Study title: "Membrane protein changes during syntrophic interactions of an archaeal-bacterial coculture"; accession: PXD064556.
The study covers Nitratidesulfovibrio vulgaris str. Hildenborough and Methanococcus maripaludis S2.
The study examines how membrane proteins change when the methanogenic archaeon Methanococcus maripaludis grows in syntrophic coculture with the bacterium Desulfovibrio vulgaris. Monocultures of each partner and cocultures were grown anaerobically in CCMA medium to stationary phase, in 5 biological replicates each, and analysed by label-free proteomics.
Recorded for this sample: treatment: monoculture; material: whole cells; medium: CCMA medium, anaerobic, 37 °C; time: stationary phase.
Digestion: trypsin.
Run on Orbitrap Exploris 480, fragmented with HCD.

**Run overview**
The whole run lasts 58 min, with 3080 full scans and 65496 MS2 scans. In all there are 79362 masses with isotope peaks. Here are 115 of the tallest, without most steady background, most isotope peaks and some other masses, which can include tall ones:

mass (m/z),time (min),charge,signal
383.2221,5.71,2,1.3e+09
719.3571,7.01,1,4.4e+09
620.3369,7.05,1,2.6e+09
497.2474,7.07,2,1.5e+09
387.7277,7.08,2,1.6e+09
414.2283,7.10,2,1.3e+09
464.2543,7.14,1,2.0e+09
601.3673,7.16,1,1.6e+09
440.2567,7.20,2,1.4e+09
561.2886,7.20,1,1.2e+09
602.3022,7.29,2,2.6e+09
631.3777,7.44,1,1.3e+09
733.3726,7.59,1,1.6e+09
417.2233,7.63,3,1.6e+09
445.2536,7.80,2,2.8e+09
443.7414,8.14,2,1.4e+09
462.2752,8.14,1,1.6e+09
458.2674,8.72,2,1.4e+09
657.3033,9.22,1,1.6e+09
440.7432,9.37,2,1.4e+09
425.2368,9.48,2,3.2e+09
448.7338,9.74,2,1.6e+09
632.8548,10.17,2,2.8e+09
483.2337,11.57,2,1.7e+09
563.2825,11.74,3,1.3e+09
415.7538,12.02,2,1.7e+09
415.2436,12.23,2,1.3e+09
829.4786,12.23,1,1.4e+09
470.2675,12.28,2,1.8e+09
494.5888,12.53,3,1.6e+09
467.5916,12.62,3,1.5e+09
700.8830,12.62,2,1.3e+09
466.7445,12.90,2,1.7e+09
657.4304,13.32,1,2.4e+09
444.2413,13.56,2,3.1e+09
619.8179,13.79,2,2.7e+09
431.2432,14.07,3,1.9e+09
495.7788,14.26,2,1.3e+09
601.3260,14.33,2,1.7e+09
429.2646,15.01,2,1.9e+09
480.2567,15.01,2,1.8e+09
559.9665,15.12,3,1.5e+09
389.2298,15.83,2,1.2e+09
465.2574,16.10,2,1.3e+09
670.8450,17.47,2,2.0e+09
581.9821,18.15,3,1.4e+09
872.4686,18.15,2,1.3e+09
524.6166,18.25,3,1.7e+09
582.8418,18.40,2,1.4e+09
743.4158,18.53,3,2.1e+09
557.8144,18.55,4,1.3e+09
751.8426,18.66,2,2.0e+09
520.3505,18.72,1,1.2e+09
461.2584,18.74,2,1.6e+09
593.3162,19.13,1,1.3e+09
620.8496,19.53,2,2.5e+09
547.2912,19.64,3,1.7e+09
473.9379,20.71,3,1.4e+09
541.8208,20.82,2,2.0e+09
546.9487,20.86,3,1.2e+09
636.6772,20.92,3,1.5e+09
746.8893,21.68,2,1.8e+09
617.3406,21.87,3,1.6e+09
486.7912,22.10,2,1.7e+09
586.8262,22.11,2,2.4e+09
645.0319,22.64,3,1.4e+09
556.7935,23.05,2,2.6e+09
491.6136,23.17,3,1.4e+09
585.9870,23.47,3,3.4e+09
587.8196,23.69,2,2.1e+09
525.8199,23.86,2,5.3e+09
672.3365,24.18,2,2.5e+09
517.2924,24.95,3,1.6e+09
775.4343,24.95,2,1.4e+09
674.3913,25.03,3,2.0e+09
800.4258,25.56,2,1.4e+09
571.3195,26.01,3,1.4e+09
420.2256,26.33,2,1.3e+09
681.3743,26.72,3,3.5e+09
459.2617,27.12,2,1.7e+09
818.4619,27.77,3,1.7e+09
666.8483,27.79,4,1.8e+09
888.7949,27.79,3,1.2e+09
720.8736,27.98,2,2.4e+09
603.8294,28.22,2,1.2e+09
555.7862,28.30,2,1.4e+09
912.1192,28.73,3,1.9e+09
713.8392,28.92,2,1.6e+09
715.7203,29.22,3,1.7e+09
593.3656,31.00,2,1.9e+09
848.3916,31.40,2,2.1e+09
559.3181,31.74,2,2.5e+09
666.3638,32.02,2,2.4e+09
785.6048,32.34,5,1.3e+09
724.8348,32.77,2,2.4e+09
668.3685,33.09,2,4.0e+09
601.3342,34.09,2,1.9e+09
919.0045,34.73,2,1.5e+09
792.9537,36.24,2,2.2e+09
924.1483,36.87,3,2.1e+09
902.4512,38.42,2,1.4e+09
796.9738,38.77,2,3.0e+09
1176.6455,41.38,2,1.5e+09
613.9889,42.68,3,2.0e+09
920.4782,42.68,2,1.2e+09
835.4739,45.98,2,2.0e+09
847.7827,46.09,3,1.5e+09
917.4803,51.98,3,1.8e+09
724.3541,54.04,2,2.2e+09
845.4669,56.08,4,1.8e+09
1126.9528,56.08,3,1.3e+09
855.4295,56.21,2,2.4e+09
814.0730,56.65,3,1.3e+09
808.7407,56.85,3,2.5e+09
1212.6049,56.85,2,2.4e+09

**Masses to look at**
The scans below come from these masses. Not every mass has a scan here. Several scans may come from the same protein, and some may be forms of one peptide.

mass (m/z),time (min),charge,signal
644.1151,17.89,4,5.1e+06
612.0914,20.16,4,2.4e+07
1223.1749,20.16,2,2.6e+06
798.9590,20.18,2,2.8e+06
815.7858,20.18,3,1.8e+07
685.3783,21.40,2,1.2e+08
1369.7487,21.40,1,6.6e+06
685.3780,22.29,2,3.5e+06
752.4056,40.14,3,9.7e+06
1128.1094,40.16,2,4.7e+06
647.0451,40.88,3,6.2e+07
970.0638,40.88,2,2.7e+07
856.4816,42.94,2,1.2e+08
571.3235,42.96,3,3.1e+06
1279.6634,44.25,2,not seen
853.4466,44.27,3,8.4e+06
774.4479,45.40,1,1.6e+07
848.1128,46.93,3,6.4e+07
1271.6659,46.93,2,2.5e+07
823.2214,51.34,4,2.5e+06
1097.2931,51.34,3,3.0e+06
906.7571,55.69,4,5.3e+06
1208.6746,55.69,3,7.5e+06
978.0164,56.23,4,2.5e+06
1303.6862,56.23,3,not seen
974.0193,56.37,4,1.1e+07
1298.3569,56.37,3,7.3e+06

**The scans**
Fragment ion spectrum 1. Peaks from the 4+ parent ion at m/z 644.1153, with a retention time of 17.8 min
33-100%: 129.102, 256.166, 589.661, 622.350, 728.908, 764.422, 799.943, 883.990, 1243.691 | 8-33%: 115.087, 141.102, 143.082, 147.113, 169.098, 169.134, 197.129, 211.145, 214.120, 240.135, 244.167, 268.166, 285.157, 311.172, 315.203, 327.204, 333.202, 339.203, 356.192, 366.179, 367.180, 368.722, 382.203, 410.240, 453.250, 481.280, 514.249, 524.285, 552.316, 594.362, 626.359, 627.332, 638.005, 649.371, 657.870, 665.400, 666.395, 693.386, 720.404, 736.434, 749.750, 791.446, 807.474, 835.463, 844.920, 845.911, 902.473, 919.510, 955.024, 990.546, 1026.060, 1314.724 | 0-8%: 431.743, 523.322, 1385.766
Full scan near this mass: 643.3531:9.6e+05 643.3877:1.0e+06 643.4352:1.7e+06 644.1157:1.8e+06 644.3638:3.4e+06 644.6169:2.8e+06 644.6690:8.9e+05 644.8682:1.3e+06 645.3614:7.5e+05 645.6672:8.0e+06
Peak identities:
y_17++	883.990
y_17+++	589.661
y_10	1243.691
b_3	256.166
y_15++	799.943
y_10++	622.350
y_1-H2O	129.102
y_14++	764.422
y_13++	728.908
int PVAAAA	481.280
y_16++	835.463
b_8	665.400
y_12++	693.386
int AP	169.098
y_26++++	626.359
y_18++	919.510
b_7	594.362
int PVAAA	410.240
int APVA	339.203
y_21++	1026.060
b_4	327.204
y_8++	524.285
int AAP	240.135
b_2	143.082
a_2	115.087
int AAAP	311.172
b_9	736.434
y_11++	657.870
int APV	268.166
int PV-CO	169.134
int AP-CO	141.102
int AAAA	285.157
int PAAAAA	453.250
y_1	147.113
y_19++	955.024
y_11	1314.724
int AAA	214.120
b_10	807.474
int PV	197.129
y_23+++	749.750
y_20++	990.546
b_6	523.322
y_12	1385.766
Potential peptides:
- AAIAPVAAAAPAAAAAAPVEEKKEEKK	99%
Source protein: Large ribosomal subunit protein P1 (P1, Q6M0L2)

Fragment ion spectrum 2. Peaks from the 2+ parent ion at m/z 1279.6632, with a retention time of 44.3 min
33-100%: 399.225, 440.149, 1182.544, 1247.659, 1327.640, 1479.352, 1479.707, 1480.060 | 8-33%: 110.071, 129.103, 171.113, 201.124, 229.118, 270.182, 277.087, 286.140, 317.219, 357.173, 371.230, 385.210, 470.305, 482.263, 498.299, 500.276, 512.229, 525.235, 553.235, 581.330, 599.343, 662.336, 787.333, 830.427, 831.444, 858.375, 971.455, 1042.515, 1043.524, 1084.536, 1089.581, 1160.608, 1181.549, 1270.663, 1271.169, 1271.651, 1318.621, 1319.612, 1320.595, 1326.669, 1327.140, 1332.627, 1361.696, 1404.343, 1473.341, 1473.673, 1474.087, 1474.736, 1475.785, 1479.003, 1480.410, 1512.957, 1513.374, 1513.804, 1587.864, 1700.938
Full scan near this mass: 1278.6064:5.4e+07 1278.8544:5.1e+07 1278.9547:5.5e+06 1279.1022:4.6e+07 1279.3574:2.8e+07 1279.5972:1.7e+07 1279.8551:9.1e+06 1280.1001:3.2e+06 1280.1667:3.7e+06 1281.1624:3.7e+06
Peak identities:
y_12	1247.659
b_3	440.149
y_13	1361.696
b_7	858.375
b_8	971.455
b_4	553.235
int DAV	286.140
b_9	1084.536
p-H2O++ isotope	1271.169
y_15	1587.864
int KEI	371.230
b_2	277.087
y_10	1089.581
y_1-H2O	129.103
a_4	525.235
b_6	787.333
y_3	317.219
y_6	662.336
y_11	1160.608
p-H2O++	1270.663
y_16	1700.938
Potential peptides:
- M[+15.9949]EYIYAALLLNSAGKEITEDAVK	99%
Source protein: Large ribosomal subunit protein P1 (P1, Q6M0L2)

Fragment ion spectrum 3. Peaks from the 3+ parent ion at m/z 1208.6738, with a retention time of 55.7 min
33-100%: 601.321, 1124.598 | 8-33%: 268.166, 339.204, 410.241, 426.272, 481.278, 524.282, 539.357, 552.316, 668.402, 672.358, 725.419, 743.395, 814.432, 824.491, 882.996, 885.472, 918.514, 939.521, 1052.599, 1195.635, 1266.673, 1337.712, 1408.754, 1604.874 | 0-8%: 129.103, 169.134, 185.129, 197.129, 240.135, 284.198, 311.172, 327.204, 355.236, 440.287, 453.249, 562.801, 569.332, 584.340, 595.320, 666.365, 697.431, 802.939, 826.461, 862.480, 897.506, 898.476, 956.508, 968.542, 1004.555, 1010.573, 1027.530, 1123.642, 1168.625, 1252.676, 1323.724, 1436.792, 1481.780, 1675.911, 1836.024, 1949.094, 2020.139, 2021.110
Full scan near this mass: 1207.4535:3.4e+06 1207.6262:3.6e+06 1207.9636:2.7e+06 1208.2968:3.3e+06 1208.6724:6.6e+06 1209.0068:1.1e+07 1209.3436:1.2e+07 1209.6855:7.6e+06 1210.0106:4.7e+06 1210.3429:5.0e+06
Peak identities:
y_12	1124.598
y_5	601.321
y_13	1195.635
y_18	1604.874
int PVAAAA	481.278
int PVAAA	410.241
y_14	1266.673
int APVA	339.204
b_5	426.272
int APV	268.166
y_6	672.358
y_15	1337.712
b_7	668.402
b_6	539.357
b_9	824.491
b_19++	918.514
b_8	725.419
y_7	743.395
b_10	939.521
y_9	885.472
y_8	814.432
b_18++	882.996
b_11	1052.599
y_16	1408.754
b_4	355.236
b_3	284.198
int PV-CO	169.134
b_20	1949.094
b_21	2020.139
y_18++	802.939
y_19	1675.911
y_10	956.508
b_12	1123.642
int PV	197.129
int PAAAAA	453.249
b_14	1323.724
y_1-H2O	129.103
int AAIA	327.204
y_12++	562.801
b_13	1252.676
b_2	185.129
int AAP	240.135
int AAAP	311.172
a_8	697.431
b_21++	1010.573
b_15	1436.792
b_19	1836.024
Potential peptides:
- ALVAALEGVDIAEAIEKAAIAPVAAAAPAAAAAAPVEEK	99%
Source protein: Large ribosomal subunit protein P1 (P1, Q6M0L2)

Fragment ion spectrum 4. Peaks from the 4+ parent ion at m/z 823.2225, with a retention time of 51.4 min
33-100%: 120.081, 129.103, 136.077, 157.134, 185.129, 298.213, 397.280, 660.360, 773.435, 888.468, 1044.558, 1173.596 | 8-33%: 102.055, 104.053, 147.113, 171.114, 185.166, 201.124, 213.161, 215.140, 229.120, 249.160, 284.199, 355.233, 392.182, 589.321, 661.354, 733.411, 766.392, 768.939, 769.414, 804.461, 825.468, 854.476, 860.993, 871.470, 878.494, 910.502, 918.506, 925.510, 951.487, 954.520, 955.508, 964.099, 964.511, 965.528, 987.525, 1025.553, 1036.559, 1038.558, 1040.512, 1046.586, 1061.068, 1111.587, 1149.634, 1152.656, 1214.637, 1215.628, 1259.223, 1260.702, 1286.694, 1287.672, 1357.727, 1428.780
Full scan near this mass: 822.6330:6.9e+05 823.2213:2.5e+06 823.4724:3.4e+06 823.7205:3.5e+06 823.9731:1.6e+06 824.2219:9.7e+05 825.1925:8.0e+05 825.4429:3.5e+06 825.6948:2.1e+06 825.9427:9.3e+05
Peak identities:
b_3	298.213
y_10	1044.558
y_8	888.468
b_2	185.129
a_2	157.134
y_1-H2O	129.103
y_6	660.360
y_11	1173.596
b_4	397.280
y_7	773.435
int LV-CO	185.166
y_12	1286.694
y_5	589.321
int LV	213.161
y_13	1357.727
y_9	987.525
y_1	147.113
imm(E)	102.055
b_17++	825.468
y_14	1428.780
int VA	171.114
int VE-CO	201.124
b_26++	1259.223
int LVA	284.199
int ALVA	355.233
int VE	229.120
Potential peptides:
- AILVAGGVEANEARVKALVAALEGVDIAEAIEK	90%
Source protein: Large ribosomal subunit protein P1 (P1, Q6M0L2)

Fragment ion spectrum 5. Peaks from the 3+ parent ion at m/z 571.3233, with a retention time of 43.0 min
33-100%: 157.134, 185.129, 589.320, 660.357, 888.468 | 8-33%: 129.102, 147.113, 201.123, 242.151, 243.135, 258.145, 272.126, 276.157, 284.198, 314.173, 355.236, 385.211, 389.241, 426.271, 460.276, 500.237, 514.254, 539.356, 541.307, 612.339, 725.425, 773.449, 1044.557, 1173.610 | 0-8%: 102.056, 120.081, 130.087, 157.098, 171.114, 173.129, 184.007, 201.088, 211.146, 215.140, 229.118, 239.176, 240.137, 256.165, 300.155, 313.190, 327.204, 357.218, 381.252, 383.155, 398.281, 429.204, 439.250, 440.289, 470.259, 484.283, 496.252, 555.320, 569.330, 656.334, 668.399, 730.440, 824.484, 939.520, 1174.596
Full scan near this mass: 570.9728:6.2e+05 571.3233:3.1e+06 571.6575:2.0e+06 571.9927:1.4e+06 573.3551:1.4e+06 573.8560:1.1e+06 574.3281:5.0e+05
Against scan 4, this peptide measures about 1577.91 Da lighter. Shared peaks include that scan's b_2, y_1, y_5, y_6, y_7, y_8, y_10 and y_11.
Peak identities:
y_6	660.357
y_8	888.468
a_2	157.134
b_2	185.129
y_5	589.320
y_10	1044.557
y_4	460.276
y_7	773.449
int DI-CO	201.123
b_5	426.271
int GVD	272.126
y_2	276.157
b_3	284.198
b_8	725.425
y_1-H2O	129.102
int VAA	242.151
b_6	539.356
y_3	389.241
int AALE	385.211
b_4	355.236
y_11	1173.610
int LE	243.135
y_2-H2O	258.145
y_1	147.113
int ALE	314.173
imm(E)	102.056
int VA	171.114
int LE-CO	215.140
b_7	668.399
y_1-NH3	130.087
int DI	229.118
b_10	939.520
int AAL	256.165
int LEG	300.155
int AE	201.088
b_9	824.484
int GV	157.098
Potential peptides:
- ALVAALEGVDIAEAIEK	99%
Source protein: Large ribosomal subunit protein P1 (P1, Q6M0L2)

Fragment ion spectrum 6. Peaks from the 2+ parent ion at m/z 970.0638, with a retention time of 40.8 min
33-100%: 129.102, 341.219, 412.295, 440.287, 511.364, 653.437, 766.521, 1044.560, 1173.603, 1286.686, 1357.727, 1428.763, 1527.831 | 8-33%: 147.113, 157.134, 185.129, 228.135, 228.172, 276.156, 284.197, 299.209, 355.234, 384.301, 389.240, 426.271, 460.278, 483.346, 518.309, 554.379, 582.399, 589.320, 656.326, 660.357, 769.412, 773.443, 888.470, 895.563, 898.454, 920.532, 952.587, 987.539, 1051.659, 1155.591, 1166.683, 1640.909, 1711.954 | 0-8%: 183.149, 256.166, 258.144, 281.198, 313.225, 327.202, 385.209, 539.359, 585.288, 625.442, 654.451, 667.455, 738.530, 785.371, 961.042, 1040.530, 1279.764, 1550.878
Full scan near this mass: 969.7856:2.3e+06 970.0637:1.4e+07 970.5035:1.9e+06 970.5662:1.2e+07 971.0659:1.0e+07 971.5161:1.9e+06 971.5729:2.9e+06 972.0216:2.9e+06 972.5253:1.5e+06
Compared with scan 5, the neutral mass is about 227.16 Da heavier. The peaks in common include scan 5's y_3, y_4, y_5, y_6, y_7, y_8, y_10 and y_11. Shifted by that mass: that scan's b_2 to 412.295 (b_4 here), b_3 to 511.364 (b_5 here), b_4 to 582.399 (b_6 here), b_5 to 653.437 (b_7 here), b_6 to 766.521 (b_8 here).
Peak identities:
y_14	1428.763
y_10	1044.560
y_13	1357.727
y_11	1173.603
y_12	1286.686
y_1-H2O	129.102
b_4	412.295
y_15	1527.831
b_5	511.364
b_7	653.437
b_8	766.521
b_6	582.399
b_9	895.563
b_2	228.172
y_8	888.470
y_4	460.278
y_6	660.357
y_7	773.443
b_3	299.209
int ALV	284.197
y_2	276.156
y_5	589.320
y_9	987.539
y_17	1711.954
int ALVA	355.234
y_16	1640.909
y_3	389.240
int AL-CO	157.134
b_10	952.587
int AL	185.129
b_11	1051.659
y_18++	920.532
b_12	1166.683
y_11-H2O	1155.591
y_1	147.113
int KAL	313.225
y_2-H2O	258.144
b_3-H2O	281.198
b_13	1279.764
b_16	1550.878
int AALE	385.209
a_7	625.442
a_8	738.530
int AAL	256.166
Potential peptides:
- VKALVAALEGVDIAEAIEK	99%
Source protein: Large ribosomal subunit protein P1 (P1, Q6M0L2)

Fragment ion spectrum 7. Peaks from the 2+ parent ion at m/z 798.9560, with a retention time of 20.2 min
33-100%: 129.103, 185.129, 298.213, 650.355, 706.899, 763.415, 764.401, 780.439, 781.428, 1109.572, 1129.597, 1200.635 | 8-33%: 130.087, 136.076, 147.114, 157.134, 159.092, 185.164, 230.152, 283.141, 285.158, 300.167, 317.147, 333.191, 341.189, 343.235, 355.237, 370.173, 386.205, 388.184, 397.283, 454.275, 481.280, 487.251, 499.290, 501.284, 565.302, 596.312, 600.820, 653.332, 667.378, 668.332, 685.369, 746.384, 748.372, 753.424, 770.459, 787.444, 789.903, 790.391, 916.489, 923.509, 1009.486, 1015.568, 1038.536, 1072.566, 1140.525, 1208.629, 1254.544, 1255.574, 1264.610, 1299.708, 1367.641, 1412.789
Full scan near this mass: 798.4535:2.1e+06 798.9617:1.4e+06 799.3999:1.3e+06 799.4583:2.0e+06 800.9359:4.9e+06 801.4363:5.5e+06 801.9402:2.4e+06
Against scan 4, the neutral mass is about 1692.96 Da lighter. Recurring here: that scan's b_2, b_3, b_4 and y_1.
Peak identities:
y_12	1200.635
y_11	1129.597
b_3	298.213
y_1-H2O	129.103
b_2	185.129
y_14++	706.899
y_13++	650.355
y_8	916.489
y_13	1299.708
b_4	397.283
y_10	1072.566
y_12++	600.820
a_2	157.134
y_7	787.444
y_1	147.114
y_11++	565.302
int VAGG	285.158
y_14	1412.789
y_1-NH3	130.087
Potential peptides:
- AILVAGGVEANEARVK	99%
Source protein: Large ribosomal subunit protein P1 (P1, Q6M0L2)

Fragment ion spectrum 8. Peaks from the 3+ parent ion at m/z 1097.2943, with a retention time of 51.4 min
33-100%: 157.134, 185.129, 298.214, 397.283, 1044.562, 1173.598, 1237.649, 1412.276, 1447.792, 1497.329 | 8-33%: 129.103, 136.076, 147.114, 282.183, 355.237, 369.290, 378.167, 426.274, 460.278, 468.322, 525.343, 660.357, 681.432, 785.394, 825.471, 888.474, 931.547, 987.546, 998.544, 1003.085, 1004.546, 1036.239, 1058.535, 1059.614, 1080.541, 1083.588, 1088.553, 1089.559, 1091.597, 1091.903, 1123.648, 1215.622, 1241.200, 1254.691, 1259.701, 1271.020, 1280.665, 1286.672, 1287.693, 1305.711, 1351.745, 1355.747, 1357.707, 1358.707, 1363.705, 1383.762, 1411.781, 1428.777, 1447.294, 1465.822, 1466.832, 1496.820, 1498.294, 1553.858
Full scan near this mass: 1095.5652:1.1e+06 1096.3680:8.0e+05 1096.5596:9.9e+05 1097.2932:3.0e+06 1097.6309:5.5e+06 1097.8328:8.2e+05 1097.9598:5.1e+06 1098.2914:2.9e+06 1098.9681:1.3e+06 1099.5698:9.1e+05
The same neutral mass as scan 4, in a different charge state and at about the same time. Shared peaks include scan 4's y_6, y_8, y_9, y_10, y_11, y_12, y_13 and y_14.
Peak identities:
b_3	298.214
b_2	185.129
y_10	1044.562
a_2	157.134
b_4	397.283
y_11	1173.598
y_13 isotope	1358.707
y_1-H2O	129.103
y_14	1428.777
y_12	1286.672
y_13	1357.707
y_29++	1447.294
b_17++	825.471
int ALVA	355.237
y_8	888.474
y_28++	1411.781
b_23++	1123.648
y_6	660.357
b_5	468.322
y_4	460.278
b_14	1351.745
y_30++	1496.820
y_9	987.546
a_4	369.290
p-NH3+++	1091.597
y_1	147.114
b_8	681.432
b_19++	931.547
b_6	525.343
Potential peptides:
- AILVAGGVEANEARVKALVAALEGVDIAEAIEK	99%
Source protein: Large ribosomal subunit protein P1 (P1, Q6M0L2)

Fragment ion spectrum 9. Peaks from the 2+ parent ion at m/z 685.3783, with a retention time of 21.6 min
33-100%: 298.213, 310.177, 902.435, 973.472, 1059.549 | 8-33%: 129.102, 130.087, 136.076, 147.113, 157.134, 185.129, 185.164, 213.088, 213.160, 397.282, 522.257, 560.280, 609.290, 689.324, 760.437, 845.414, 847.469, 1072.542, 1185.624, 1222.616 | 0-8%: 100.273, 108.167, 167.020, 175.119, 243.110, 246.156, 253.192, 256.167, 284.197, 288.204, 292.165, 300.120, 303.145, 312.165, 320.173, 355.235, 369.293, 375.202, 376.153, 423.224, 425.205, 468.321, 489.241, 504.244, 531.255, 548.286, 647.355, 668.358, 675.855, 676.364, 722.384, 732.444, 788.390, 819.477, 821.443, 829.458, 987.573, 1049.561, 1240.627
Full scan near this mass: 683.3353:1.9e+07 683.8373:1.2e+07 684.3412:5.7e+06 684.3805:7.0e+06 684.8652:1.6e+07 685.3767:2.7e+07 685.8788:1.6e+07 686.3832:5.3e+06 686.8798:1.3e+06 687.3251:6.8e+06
Compared with scan 7, this peptide measures about 227.16 Da lighter. Shared peaks include scan 7's b_2, b_3 and b_4. Moved by the same mass: scan 7's y_7 to 560.280 (y_5 here), y_8 to 689.324 (y_6 here), y_10 to 845.414 (y_8 here), y_11 to 902.435 (y_9 here), y_12 to 973.472 (y_10 here).
Peak identities:
y_10	973.472
y_9	902.435
b_3	298.213
b_2	185.129
y_11	1072.542
y_8	845.414
y_6	689.324
a_2	157.134
b_4	397.282
int LV-CO	185.164
y_5	560.280
y_12	1185.624
int LV	213.160
y_7	788.390
int LVA	284.197
y_1	175.119
y_2	246.156
y_4	489.241
b_5	468.321
y_3	375.202
Potential peptides:
- AILVAGGVEANEAR	99%
Source protein: Large ribosomal subunit protein P1 (P1, Q6M0L2)
Looks chimeric with: YRVEVLSPDYK, charge 2, m/z 684.86; its peaks: y_1 147.113, y_2 310.177, b_2 320.173, y_3 425.205, y_4 522.257, b_4 548.286, y_5 609.290, b_5 647.355, b_6 760.437, y_7 821.443, b_7 847.469, y_9 1049.561, b_9 1059.549, b_10 1222.616

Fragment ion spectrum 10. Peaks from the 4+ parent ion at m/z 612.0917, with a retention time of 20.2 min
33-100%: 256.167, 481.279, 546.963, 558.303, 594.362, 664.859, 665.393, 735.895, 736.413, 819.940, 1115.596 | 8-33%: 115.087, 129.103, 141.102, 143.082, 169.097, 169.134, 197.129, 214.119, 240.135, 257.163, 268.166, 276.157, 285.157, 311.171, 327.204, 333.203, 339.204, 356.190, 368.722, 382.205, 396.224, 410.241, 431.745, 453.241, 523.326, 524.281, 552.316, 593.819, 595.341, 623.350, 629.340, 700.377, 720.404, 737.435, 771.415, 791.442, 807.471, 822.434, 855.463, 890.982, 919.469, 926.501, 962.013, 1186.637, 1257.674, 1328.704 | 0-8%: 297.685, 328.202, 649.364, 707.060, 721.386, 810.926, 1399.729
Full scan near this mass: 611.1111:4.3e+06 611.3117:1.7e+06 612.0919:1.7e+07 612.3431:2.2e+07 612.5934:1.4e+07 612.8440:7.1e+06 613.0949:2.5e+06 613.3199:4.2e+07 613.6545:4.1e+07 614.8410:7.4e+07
Compared with scan 1, this peptide measures about 128.09 Da lighter. The peaks in common include that scan's b_2, b_3, b_4, b_6, b_7, b_8 and b_10. Moved by the same mass, divided by the ion's charge: that scan's y_10 to 1115.596 (y_9 here), y_10++ to 558.303 (y_9++ here), y_11 to 1186.637 (y_10 here), y_11++ to 593.819 (y_10++ here), y_12 to 1257.674 (y_11 here).
Peak identities:
y_16++	819.940
y_9	1115.596
y_16+++	546.963
b_8	665.393
b_3	256.167
y_9++	558.303
y_12++	664.859
int PVAAAA	481.279
y_14++	735.895
b_7	594.362
int AAP	240.135
int AP	169.097
y_13++	700.377
b_2	143.082
int AAAP	311.171
y_11++	629.340
y_15++	771.415
a_2	115.087
y_10	1186.637
int PV-CO	169.134
int PVAAA	410.241
int AAA	214.119
b_4	327.204
int APV	268.166
int AAAA	285.157
y_10++	593.819
int APVA	339.204
y_20++	962.013
y_11	1257.674
y_17++	855.463
int PV	197.129
b_6	523.326
int AP-CO	141.102
y_1-H2O	129.103
y_12	1328.704
b_10	807.471
y_19++	926.501
y_18++	890.982
y_7	919.469
y_2	276.157
y_22+++	707.060
y_16-H2O++	810.926
Potential peptides:
- AAIAPVAAAAPAAAAAAPVEEKKEEK	99%
Source protein: Large ribosomal subunit protein P1 (P1, Q6M0L2)

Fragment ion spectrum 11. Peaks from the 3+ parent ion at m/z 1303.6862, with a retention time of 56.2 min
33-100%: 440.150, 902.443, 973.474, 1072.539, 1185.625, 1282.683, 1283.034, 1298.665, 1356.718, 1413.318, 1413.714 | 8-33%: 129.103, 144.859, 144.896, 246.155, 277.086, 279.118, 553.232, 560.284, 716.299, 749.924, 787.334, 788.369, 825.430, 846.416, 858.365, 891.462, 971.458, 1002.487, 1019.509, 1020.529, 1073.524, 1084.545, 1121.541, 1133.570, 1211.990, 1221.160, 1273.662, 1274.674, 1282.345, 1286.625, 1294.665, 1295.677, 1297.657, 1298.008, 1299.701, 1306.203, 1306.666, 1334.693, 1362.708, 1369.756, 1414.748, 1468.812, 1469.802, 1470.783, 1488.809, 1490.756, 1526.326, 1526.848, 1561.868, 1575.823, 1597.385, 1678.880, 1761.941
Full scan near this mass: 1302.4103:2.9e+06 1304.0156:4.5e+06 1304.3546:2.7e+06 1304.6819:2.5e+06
Relative to scan 2, this peptide measures about 1350.72 Da heavier. Shared peaks include that scan's b_2, b_3, b_4, b_6, b_7, b_8 and b_9.
Peak identities:
y_10	973.474
y_9	902.443
y_12	1185.625
y_27++	1356.718
y_11	1072.539
b_3	440.150
y_14	1369.756
y_29++	1469.802
p-H2O+++	1297.657
b_8	971.458
y_31++	1561.868
b_9	1084.545
b_25++	1362.708
p-NH3+++	1298.008
b_4	553.232
y_33++	1678.880
y_30++	1526.326
y_26++	1299.701
b_7	858.365
y_32++	1597.385
b_27++	1468.812
b_2	277.086
b_6	787.334
y_5	560.284
b_20++	1121.541
b_5	716.299
y_2	246.155
Potential peptides:
- M[+15.9949]EYIYAALLLNSAGKEITEDAVKAILVAGGVEANEAR	99%
Source protein: Large ribosomal subunit protein P1 (P1, Q6M0L2)

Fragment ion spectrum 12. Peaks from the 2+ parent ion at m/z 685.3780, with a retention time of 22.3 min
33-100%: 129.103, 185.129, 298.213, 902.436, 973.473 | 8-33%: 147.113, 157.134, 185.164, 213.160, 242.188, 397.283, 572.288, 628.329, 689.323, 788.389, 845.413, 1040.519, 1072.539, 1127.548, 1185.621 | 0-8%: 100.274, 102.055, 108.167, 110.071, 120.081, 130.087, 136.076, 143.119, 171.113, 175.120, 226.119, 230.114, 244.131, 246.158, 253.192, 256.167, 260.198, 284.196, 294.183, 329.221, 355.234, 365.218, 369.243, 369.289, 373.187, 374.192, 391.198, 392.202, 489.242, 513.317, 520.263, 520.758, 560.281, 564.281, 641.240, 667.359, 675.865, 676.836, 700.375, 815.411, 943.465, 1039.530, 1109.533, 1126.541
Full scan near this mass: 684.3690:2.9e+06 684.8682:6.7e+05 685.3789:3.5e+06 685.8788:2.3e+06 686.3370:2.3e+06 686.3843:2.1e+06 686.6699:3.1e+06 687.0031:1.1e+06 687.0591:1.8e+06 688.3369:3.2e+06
Same precursor as scan 9. Shared peaks include that scan's y_5, y_6, y_7, y_8, y_9, y_10, y_11 and y_12.
Peak identities:
y_10	973.473
y_9	902.436
b_3	298.213
b_2	185.129
y_11	1072.539
y_8	845.413
y_6	689.323
a_2	157.134
int LV-CO	185.164
y_12	1185.621
b_4	397.283
int LV	213.160
y_7	788.389
y_5	560.281
y_1	175.120
int LVA	284.196
int VA	171.113
a_4	369.289
int VA-CO	143.119
y_2	246.158
y_4	489.242
imm(E)	102.055
Potential peptides:
- AILVAGGVEANEAR	99%
Source protein: Large ribosomal subunit protein P1 (P1, Q6M0L2)

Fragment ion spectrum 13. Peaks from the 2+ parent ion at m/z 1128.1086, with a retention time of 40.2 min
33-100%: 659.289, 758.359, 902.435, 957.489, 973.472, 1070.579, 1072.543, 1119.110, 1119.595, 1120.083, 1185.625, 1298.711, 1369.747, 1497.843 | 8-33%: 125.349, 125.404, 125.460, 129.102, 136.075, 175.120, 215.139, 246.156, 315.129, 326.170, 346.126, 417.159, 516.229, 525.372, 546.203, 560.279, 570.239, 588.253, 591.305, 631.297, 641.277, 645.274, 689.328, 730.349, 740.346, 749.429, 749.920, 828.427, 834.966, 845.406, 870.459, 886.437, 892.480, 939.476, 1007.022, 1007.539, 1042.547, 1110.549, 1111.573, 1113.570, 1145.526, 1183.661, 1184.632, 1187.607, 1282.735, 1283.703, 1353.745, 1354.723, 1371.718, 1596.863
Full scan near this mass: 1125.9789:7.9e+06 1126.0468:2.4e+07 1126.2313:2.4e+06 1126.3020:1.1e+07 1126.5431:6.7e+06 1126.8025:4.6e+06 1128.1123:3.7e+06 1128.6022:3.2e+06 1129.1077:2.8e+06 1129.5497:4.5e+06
Against scan 9, this peptide measures about 885.46 Da heavier. Recurring here: that scan's y_2, y_5, y_6, y_8, y_9, y_10, y_11 and y_12. Moved by the same mass: that scan's b_2 to 1070.579 (b_10 here), b_3 to 1183.661 (b_11 here), b_4 to 1282.735 (b_12 here).
Peak identities:
y_10	973.472
p-NH3++	1119.595
y_12	1185.625
y_14	1369.747
y_11	1072.543
y_9	902.435
y_13	1298.711
b_9	957.489
y_15	1497.843
b_6	659.289
b_10	1070.579
b_7	758.359
b_6-H2O	641.277
y_8	845.406
b_11	1183.661
b_12	1282.735
b_5-H2O	570.239
y_5	560.279
b_7-H2O	740.346
b_9-H2O	939.476
y_1	175.120
y_15++	749.429
y_6	689.328
int TED	346.126
b_5	588.253
y_2	246.156
int TEDA	417.159
a_6	631.297
b_3-H2O	326.170
a_2	215.139
int EAN	315.129
Potential peptides:
- EITEDAVKAILVAGGVEANEAR	99%
Source protein: Large ribosomal subunit protein P1 (P1, Q6M0L2)

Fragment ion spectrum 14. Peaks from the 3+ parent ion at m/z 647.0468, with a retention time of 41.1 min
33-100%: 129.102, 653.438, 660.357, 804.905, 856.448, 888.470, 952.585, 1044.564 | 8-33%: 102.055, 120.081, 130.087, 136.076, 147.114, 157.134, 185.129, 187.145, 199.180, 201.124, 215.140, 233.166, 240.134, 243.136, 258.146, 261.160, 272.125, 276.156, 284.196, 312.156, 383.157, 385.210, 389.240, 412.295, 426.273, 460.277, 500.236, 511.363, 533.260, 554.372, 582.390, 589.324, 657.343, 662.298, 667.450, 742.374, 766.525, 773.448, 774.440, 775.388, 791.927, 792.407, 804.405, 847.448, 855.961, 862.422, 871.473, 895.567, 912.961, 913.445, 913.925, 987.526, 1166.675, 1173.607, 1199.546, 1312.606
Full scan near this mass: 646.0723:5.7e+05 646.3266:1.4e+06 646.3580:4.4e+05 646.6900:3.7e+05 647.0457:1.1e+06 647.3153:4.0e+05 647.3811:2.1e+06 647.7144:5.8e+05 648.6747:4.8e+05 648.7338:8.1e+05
The same neutral mass as scan 6, in a different charge state and at about the same time. The peaks in common include that scan's y_4, y_5, y_6, y_7, y_8, y_9, y_10 and y_11.
Peak identities:
y_8	888.470
y_6	660.357
y_1-H2O	129.102
b_7	653.438
b_10	952.585
y_10	1044.564
y_7	773.448
int LE-CO	215.140
y_5	589.324
imm(E)	102.055
b_8	766.525
y_2	276.156
y_4	460.277
b_12	1166.675
y_11	1173.607
int AL	185.129
b_4	412.295
int AALE	385.210
int GVD	272.125
b_6	582.390
y_1	147.114
y_2-H2O	258.146
int LE	243.136
b_5	511.363
b_9	895.567
y_9	987.526
y_3	389.240
int ALV	284.196
int AL-CO	157.134
y_1-NH3	130.087
Potential peptides:
- VKALVAALEGVDIAEAIEK	99%
Source protein: Large ribosomal subunit protein P1 (P1, Q6M0L2)

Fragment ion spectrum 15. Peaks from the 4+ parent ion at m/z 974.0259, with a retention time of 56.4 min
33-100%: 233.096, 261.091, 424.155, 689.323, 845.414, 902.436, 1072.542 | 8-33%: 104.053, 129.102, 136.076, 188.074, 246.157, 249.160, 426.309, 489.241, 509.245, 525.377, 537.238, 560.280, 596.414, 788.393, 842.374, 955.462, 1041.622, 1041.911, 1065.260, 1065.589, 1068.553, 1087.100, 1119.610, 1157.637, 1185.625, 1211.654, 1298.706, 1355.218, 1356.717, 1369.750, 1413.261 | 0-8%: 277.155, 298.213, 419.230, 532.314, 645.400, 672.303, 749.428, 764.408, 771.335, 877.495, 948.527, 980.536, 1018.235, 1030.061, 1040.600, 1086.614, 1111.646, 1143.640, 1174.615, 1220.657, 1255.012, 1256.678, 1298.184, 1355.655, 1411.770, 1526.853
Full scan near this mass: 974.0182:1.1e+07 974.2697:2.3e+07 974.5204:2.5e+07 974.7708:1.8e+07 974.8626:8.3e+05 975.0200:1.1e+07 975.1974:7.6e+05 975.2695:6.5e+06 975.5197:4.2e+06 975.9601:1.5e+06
Against scan 11, the neutral mass is about 15.96 Da lighter. Recurring here: scan 11's y_2, y_5, y_9, y_11, y_12, y_14 and y_27++.
Peak identities:
y_9	902.436
b_3	424.155
b_2	261.091
y_6	689.323
y_11	1072.542
y_8	845.414
a_2	233.096
y_12	1185.625
y_5	560.280
y_32+++ isotope	1065.589
y_33+++	1119.610
imm(Y)	136.076
b_4	537.238
y_13	1298.706
imm(M)	104.053
y_14	1369.750
int YI-CO	249.160
a_4	509.245
y_4	489.241
y_7	788.393
int KAIL	426.309
y_2	246.157
b_8	955.462
y_35+++	1211.654
y_27++	1356.717
y_32+++	1065.260
b_7	842.374
y_28++	1413.261
b_9	1068.553
int YI	277.155
y_15++	749.428
b_6	771.335
int IYAA	419.230
int ALL	298.213
y_24++	1220.657
y_6-NH3	672.303
b_24++	1298.184
Potential peptides:
- MEYIYAALLLNSAGKEITEDAVKAILVAGGVEANEAR	90%
Source protein: Large ribosomal subunit protein P1 (P1, Q6M0L2)

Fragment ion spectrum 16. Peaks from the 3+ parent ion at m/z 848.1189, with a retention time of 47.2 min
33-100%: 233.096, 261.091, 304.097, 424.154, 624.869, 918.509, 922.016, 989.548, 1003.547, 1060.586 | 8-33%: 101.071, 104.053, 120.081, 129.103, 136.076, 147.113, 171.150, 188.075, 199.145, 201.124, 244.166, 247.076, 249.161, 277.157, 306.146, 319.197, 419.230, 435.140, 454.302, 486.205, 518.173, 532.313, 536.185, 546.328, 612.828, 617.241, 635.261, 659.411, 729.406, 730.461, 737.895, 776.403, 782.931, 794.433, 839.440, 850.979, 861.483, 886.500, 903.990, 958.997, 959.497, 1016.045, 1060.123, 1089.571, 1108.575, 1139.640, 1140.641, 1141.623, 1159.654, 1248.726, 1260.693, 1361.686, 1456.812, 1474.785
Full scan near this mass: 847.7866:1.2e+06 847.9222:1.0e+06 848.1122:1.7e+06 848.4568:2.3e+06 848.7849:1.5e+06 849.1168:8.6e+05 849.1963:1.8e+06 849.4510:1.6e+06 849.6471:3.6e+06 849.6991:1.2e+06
Against scan 15, this peptide measures about 1350.74 Da lighter. Shared peaks include that scan's b_2 and b_3. Shifted by that mass, divided by the ion's charge: scan 15's y_28++ to 737.895 (y_14++ here).
Peak identities:
b_2	261.091
y_19++	1003.547
b_3	424.154
y_18++	922.016
a_2	233.096
y_1-H2O	129.103
imm(Y)	136.076
y_21++	1141.623
y_17++	886.500
y_13	1361.686
imm(M)	104.053
y_15++	794.433
y_1	147.113
y_10	1089.571
y_16++	850.979
int LLLN	454.302
y_14	1474.785
y_14++	737.895
int IYAA	419.230
int YAA	306.146
Potential peptides:
- MEYIYAALLLNSAGKEITEDAVK	90%
Source protein: Large ribosomal subunit protein P1 (P1, Q6M0L2)
Looks chimeric with: DMGMTVAAGMAIQVTAK, charge 2, m/z 847.92; its peaks: b_2 247.076, b_3 304.097, y_3 319.197, b_4 435.140, b_5 536.185, y_5 546.328, y_6 659.411, y_8 861.483, y_9 918.509, y_10 989.548, y_11 1060.586, y_12 1159.654

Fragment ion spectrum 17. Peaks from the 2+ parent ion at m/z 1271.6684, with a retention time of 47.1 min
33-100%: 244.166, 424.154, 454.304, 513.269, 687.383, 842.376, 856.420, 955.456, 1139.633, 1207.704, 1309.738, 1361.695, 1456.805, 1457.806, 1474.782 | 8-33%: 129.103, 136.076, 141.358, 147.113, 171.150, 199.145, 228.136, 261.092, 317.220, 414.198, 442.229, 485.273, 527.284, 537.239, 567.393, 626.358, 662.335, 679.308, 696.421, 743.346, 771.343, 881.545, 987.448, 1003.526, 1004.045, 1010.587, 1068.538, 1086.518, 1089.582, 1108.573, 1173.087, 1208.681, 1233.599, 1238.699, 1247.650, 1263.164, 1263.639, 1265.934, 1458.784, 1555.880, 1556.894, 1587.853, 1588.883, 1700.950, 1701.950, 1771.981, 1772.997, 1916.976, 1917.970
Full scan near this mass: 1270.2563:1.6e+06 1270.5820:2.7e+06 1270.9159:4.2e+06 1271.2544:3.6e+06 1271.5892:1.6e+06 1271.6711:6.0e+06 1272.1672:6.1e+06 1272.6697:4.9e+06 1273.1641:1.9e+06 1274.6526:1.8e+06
Same neutral mass as scan 16, at another charge and at about the same time. The peaks in common include that scan's b_2, b_3, y_1, y_10, y_13 and y_14.
Peak identities:
int LLLN	454.304
b_3	424.154
y_14	1474.782
y_13	1361.695
b_7	842.376
b_8	955.456
p-NH3++	1263.164
y_15	1587.853
y_1-H2O	129.103
b_9	1068.538
b_4	537.239
b_6	771.343
y_12	1247.650
b_2	261.092
y_6	662.335
y_17 isotope	1772.997
y_16 isotope	1701.950
y_10	1089.582
imm(Y)	136.076
y_17	1771.981
y_3	317.220
y_1	147.113
y_16	1700.950
a_6	743.346
Potential peptides:
- MEYIYAALLLNSAGKEITEDAVK	99%
Source protein: Large ribosomal subunit protein P1 (P1, Q6M0L2)

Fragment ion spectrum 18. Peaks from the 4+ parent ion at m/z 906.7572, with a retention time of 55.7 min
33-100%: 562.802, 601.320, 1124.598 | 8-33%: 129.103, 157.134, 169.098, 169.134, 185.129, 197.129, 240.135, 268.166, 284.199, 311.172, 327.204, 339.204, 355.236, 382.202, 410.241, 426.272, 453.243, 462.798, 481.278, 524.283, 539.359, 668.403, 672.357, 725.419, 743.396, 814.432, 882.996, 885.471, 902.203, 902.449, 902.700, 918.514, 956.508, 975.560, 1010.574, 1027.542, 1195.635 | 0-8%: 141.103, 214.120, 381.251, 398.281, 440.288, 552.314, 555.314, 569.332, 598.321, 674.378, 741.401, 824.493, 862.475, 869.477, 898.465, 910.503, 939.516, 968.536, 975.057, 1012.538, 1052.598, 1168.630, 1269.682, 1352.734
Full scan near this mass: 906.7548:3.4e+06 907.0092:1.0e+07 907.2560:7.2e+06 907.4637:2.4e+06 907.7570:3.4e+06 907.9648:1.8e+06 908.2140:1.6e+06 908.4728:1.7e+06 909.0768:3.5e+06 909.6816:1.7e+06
The same neutral mass as scan 3, at another charge and at about the same time. The peaks in common include that scan's y_6, y_7, y_8, y_9, y_10, y_12, y_12++ and y_13.
Peak identities:
y_12	1124.598
y_5	601.320
y_12++	562.802
int APV	268.166
y_6	672.357
y_8	814.432
y_7	743.396
y_9	885.471
b_5	426.272
int APVA	339.204
int AAP	240.135
y_10	956.508
b_2	185.129
b_3	284.199
int PVAAAA	481.278
int PVAAA	410.241
b_19++	918.514
b_6	539.359
b_4	355.236
int AP	169.098
y_1-H2O	129.103
int AAAP	311.172
b_7	668.403
y_11	1027.542
y_13	1195.635
a_2	157.134
int PV	197.129
int PV-CO	169.134
b_18++	882.996
int AAIA	327.204
b_21++	1010.574
b_20++ isotope	975.560
b_8	725.419
int AP-CO	141.103
b_9	824.493
b_10	939.516
a_5	398.281
int AAA	214.120
b_20++	975.057
y_13++	598.321
int IAPV	381.251
b_11	1052.598
Potential peptides:
- ALVAALEGVDIAEAIEKAAIAPVAAAAPAAAAAAPVEEK	99%
Source protein: Large ribosomal subunit protein P1 (P1, Q6M0L2)

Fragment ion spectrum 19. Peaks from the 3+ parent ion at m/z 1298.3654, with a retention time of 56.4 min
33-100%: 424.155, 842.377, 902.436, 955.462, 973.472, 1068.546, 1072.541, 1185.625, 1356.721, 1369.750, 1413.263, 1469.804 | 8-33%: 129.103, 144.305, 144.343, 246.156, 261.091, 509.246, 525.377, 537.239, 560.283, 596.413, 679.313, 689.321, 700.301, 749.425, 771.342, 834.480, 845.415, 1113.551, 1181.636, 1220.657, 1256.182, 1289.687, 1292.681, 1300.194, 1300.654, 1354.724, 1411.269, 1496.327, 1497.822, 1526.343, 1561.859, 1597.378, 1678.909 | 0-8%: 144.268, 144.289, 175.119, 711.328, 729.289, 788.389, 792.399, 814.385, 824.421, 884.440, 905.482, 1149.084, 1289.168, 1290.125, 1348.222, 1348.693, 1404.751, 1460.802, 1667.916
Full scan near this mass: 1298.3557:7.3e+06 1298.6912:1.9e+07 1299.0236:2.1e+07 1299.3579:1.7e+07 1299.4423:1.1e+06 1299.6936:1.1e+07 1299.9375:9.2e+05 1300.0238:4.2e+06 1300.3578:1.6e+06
The same neutral mass as scan 15, at another charge and at about the same time. Recurring here: scan 15's y_9, y_11, y_12, y_14, y_15++, y_24++, y_27++ and y_28++.
Peak identities:
y_9	902.436
y_10	973.472
y_11	1072.541
y_12	1185.625
b_3	424.155
b_8	955.462
y_28++	1413.263
y_14	1369.750
y_29++	1469.804
y_27++	1356.721
b_7	842.377
b_9	1068.546
b_25++	1354.724
y_30++	1526.343
y_8	845.415
b_4	537.239
b_2	261.091
y_15++	749.425
b_6	771.342
y_31++	1561.859
p-NH3+++	1292.681
y_32++	1597.378
y_33++	1678.909
y_24++	1220.657
y_5	560.283
b_5	700.301
y_6	689.321
b_10	1181.636
y_25++	1256.182
a_4	509.246
y_2	246.156
b_26++	1411.269
b_20++	1113.551
y_17++	834.480
b_28++	1496.327
b_27++	1460.802
b_21++	1149.084
y_1	175.119
y_28-NH3++	1404.751
y_7	788.389
a_7	814.385
b_24-H2O++	1289.168
Potential peptides:
- MEYIYAALLLNSAGKEITEDAVKAILVAGGVEANEAR	90%
Source protein: Large ribosomal subunit protein P1 (P1, Q6M0L2)

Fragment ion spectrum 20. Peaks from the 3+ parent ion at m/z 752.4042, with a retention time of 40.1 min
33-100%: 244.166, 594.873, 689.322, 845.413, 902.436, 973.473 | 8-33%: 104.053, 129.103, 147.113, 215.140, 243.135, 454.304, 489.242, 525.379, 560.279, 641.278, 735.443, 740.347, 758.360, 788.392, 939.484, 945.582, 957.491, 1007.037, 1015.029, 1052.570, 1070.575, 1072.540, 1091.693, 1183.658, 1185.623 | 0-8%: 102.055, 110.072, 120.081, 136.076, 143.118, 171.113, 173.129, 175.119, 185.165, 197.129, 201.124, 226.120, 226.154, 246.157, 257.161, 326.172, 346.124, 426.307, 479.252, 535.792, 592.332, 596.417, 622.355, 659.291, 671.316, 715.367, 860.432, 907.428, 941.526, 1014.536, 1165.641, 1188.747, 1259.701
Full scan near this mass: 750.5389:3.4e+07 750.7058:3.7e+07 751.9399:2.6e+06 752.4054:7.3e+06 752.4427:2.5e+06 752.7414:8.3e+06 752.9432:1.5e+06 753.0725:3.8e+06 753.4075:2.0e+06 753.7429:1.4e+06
Same neutral mass as scan 13, at another charge and at about the same time. The peaks in common include that scan's y_2, y_5, y_6, y_8, y_9, y_10, y_11 and y_12.
Peak identities:
y_9	902.436
y_10	973.473
y_6	689.322
y_8	845.413
a_2	215.140
y_5	560.279
b_10	1070.575
b_9	957.491
y_11	1072.540
b_11	1183.658
y_7	788.392
b_7	758.360
b_7-H2O	740.347
y_12	1185.623
b_9-H2O	939.484
y_4	489.242
b_2	243.135
y_20++	1007.037
b_6-H2O	641.278
b_10-H2O	1052.570
b_11-H2O	1165.641
y_1	175.119
int KAIL	426.307
b_6	659.291
y_2	246.157
b_3-H2O	326.172
b_11++	592.332
b_9++	479.252
int AV-CO	143.118
b_10++	535.792
int AV	171.113
int TED	346.124
a_1	102.055
y_6-H2O	671.316
Potential peptides:
- EITEDAVKAILVAGGVEANEAR	99%
Source protein: Large ribosomal subunit protein P1 (P1, Q6M0L2)

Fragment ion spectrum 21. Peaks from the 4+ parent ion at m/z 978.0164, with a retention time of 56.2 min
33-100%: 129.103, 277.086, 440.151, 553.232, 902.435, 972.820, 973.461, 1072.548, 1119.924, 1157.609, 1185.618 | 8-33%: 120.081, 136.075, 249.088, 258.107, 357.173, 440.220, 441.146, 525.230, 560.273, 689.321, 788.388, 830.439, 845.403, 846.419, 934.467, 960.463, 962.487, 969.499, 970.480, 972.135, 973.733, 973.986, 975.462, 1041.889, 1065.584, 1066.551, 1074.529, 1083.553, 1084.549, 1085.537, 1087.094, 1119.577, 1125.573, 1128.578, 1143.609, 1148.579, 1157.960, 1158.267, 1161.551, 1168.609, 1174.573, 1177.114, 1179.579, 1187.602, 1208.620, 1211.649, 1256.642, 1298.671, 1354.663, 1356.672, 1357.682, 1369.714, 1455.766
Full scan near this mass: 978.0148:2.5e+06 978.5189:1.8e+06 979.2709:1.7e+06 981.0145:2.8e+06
The same neutral mass as scan 11, in a different charge state and at about the same time. Shared peaks include that scan's b_3, b_4, b_9, y_5, y_9, y_10, y_11 and y_12.
Peak identities:
y_9	902.435
y_10	973.461
b_3	440.151
y_11	1072.548
b_2	277.086
y_12	1185.618
b_4	553.232
y_6	689.321
y_8	845.403
imm(Y)	136.075
a_2	249.088
y_22-NH3++	1119.577
y_35+++	1211.649
y_12-NH3	1168.609
int GVEA	357.173
y_5	560.273
y_7	788.388
int YIY	440.220
b_9	1084.549
b_21-NH3++	1148.579
Potential peptides:
- M[+15.9949]EYIYAALLLNSAGKEITEDAVKAILVAGGVEANEAR	90%
Source protein: Large ribosomal subunit protein P1 (P1, Q6M0L2)

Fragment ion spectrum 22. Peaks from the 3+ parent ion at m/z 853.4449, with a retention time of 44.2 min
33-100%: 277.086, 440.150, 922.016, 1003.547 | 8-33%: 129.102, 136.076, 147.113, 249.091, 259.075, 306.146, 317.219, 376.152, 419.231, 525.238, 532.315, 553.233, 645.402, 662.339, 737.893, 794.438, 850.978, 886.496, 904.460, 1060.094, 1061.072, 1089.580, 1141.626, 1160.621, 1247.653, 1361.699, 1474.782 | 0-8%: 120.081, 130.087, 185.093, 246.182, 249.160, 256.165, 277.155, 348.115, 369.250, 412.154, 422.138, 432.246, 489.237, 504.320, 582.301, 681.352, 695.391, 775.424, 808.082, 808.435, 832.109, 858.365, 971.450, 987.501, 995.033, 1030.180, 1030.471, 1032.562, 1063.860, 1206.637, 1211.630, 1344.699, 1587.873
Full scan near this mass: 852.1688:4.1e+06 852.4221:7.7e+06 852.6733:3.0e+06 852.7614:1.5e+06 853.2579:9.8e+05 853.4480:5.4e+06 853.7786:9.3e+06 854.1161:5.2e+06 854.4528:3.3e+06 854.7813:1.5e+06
Same neutral mass as scan 2, at another charge and at about the same time. Shared peaks include scan 2's b_8, y_3, y_6, y_10, y_11, y_12, y_13 and y_15.
Peak identities:
b_3	440.150
y_19++	1003.547
b_2	277.086
y_18++	922.016
y_20++	1060.094
y_21++	1141.626
y_13	1361.699
y_17++	886.496
a_2	249.091
imm(Y)	136.076
y_14	1474.782
y_10	1089.580
b_4	553.233
y_1	147.113
b_3-CH4SO	376.152
y_15++	794.438
y_16++	850.978
y_1-H2O	129.102
b_2-H2O	259.075
y_12	1247.653
y_11	1160.621
a_4	525.238
int IYAA	419.231
y_14++	737.893
y_6	662.339
y_8	904.460
y_3	317.219
int YAA	306.146
int YI-CO	249.160
p-CH4SO+++	832.109
y_15	1587.873
y_2	246.182
y_4	432.246
y_13++	681.352
y_7	775.424
int AALL	369.250
a_3	412.154
y_19-NH3++	995.033
int AAL	256.165
y_1-NH3	130.087
int YI	277.155
b_3-H2O	422.138
b_7	858.365
b_8	971.450
y_9	1032.562
b_4-CH4SO	489.237
Potential peptides:
- M[+15.9949]EYIYAALLLNSAGKEITEDAVK	99%
Source protein: Large ribosomal subunit protein P1 (P1, Q6M0L2)

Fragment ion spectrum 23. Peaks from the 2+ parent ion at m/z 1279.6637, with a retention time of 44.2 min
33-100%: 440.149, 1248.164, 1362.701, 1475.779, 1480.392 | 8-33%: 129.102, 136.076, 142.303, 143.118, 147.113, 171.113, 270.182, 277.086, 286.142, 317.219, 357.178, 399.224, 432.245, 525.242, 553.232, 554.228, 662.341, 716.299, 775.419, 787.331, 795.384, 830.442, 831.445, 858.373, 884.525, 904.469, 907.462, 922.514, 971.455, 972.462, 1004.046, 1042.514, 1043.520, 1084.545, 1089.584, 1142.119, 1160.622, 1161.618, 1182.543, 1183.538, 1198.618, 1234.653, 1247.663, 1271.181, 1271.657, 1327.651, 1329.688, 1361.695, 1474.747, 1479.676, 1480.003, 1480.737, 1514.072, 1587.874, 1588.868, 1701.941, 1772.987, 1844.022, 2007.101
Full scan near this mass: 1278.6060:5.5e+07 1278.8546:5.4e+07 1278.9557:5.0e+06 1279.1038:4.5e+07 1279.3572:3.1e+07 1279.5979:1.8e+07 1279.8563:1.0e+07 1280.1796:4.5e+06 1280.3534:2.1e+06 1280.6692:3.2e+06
Same neutral mass as scan 22, in a different charge state and at about the same time. Shared peaks include scan 22's y_6, y_7, y_8, y_10, y_11, y_12, y_13 and y_15.
Peak identities:
b_3	440.149
y_13 isotope	1362.701
b_4	553.232
y_15 isotope	1588.868
y_13	1361.695
b_7	858.373
b_8 isotope	972.462
b_8	971.455
y_12	1247.663
b_2	277.086
b_9	1084.545
y_1-H2O	129.102
y_10	1089.584
y_15	1587.874
y_6	662.341
y_3	317.219
a_4	525.242
b_6	787.331
y_4	432.245
y_1	147.113
b_8-CH4SO	907.462
imm(Y)	136.076
y_8	904.469
b_5	716.299
y_11 isotope	1161.618
y_7	775.419
int DAV	286.142
y_11	1160.622
Potential peptides:
- M[+15.9949]EYIYAALLLNSAGKEITEDAVK	99%
Source protein: Large ribosomal subunit protein P1 (P1, Q6M0L2)

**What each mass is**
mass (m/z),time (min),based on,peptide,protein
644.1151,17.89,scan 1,AAIAPVAAAAPAAAAAAPVEEKKEEKK,Large ribosomal subunit protein P1 (Q6M0L2)
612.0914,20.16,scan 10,AAIAPVAAAAPAAAAAAPVEEKKEEK,Large ribosomal subunit protein P1 (Q6M0L2)
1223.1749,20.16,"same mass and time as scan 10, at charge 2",AAIAPVAAAAPAAAAAAPVEEKKEEK,Large ribosomal subunit protein P1 (Q6M0L2)
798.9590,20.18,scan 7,AILVAGGVEANEARVK,Large ribosomal subunit protein P1 (Q6M0L2)
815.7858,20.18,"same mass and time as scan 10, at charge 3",AAIAPVAAAAPAAAAAAPVEEKKEEK,Large ribosomal subunit protein P1 (Q6M0L2)
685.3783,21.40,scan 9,AILVAGGVEANEAR,Large ribosomal subunit protein P1 (Q6M0L2)
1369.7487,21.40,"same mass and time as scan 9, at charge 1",AILVAGGVEANEAR,Large ribosomal subunit protein P1 (Q6M0L2)
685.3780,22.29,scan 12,AILVAGGVEANEAR,Large ribosomal subunit protein P1 (Q6M0L2)
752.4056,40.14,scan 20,EITEDAVKAILVAGGVEANEAR,Large ribosomal subunit protein P1 (Q6M0L2)
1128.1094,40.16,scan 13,EITEDAVKAILVAGGVEANEAR,Large ribosomal subunit protein P1 (Q6M0L2)
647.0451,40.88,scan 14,VKALVAALEGVDIAEAIEK,Large ribosomal subunit protein P1 (Q6M0L2)
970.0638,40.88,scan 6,VKALVAALEGVDIAEAIEK,Large ribosomal subunit protein P1 (Q6M0L2)
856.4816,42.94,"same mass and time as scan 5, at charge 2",ALVAALEGVDIAEAIEK,Large ribosomal subunit protein P1 (Q6M0L2)
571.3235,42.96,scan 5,ALVAALEGVDIAEAIEK,Large ribosomal subunit protein P1 (Q6M0L2)
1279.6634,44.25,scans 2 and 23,M[+15.9949]EYIYAALLLNSAGKEITEDAVK,Large ribosomal subunit protein P1 (Q6M0L2)
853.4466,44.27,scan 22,M[+15.9949]EYIYAALLLNSAGKEITEDAVK,Large ribosomal subunit protein P1 (Q6M0L2)
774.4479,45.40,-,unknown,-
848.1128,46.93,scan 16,MEYIYAALLLNSAGKEITEDAVK,Large ribosomal subunit protein P1 (Q6M0L2)
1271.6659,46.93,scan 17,MEYIYAALLLNSAGKEITEDAVK,Large ribosomal subunit protein P1 (Q6M0L2)
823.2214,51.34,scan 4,AILVAGGVEANEARVKALVAALEGVDIAEAIEK,Large ribosomal subunit protein P1 (Q6M0L2)
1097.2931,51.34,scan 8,AILVAGGVEANEARVKALVAALEGVDIAEAIEK,Large ribosomal subunit protein P1 (Q6M0L2)
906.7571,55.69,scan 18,ALVAALEGVDIAEAIEKAAIAPVAAAAPAAAAAAPVEEK,Large ribosomal subunit protein P1 (Q6M0L2)
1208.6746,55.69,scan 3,ALVAALEGVDIAEAIEKAAIAPVAAAAPAAAAAAPVEEK,Large ribosomal subunit protein P1 (Q6M0L2)
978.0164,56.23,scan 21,M[+15.9949]EYIYAALLLNSAGKEITEDAVKAILVAGGVEANEAR,Large ribosomal subunit protein P1 (Q6M0L2)
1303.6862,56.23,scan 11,M[+15.9949]EYIYAALLLNSAGKEITEDAVKAILVAGGVEANEAR,Large ribosomal subunit protein P1 (Q6M0L2)
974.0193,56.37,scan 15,MEYIYAALLLNSAGKEITEDAVKAILVAGGVEANEAR,Large ribosomal subunit protein P1 (Q6M0L2)
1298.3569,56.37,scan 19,MEYIYAALLLNSAGKEITEDAVKAILVAGGVEANEAR,Large ribosomal subunit protein P1 (Q6M0L2)

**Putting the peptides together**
- Scans 1, 2, 3, 4, 5, 6, 7, 8, 9, 10, 11, 12, 13, 14, 15, 16, 17, 18, 19, 20, 21, 22 and 23: 11 peptides of Large ribosomal subunit protein P1 (P1, Q6M0L2). These scans cover residues 1-83 of its 99 residues.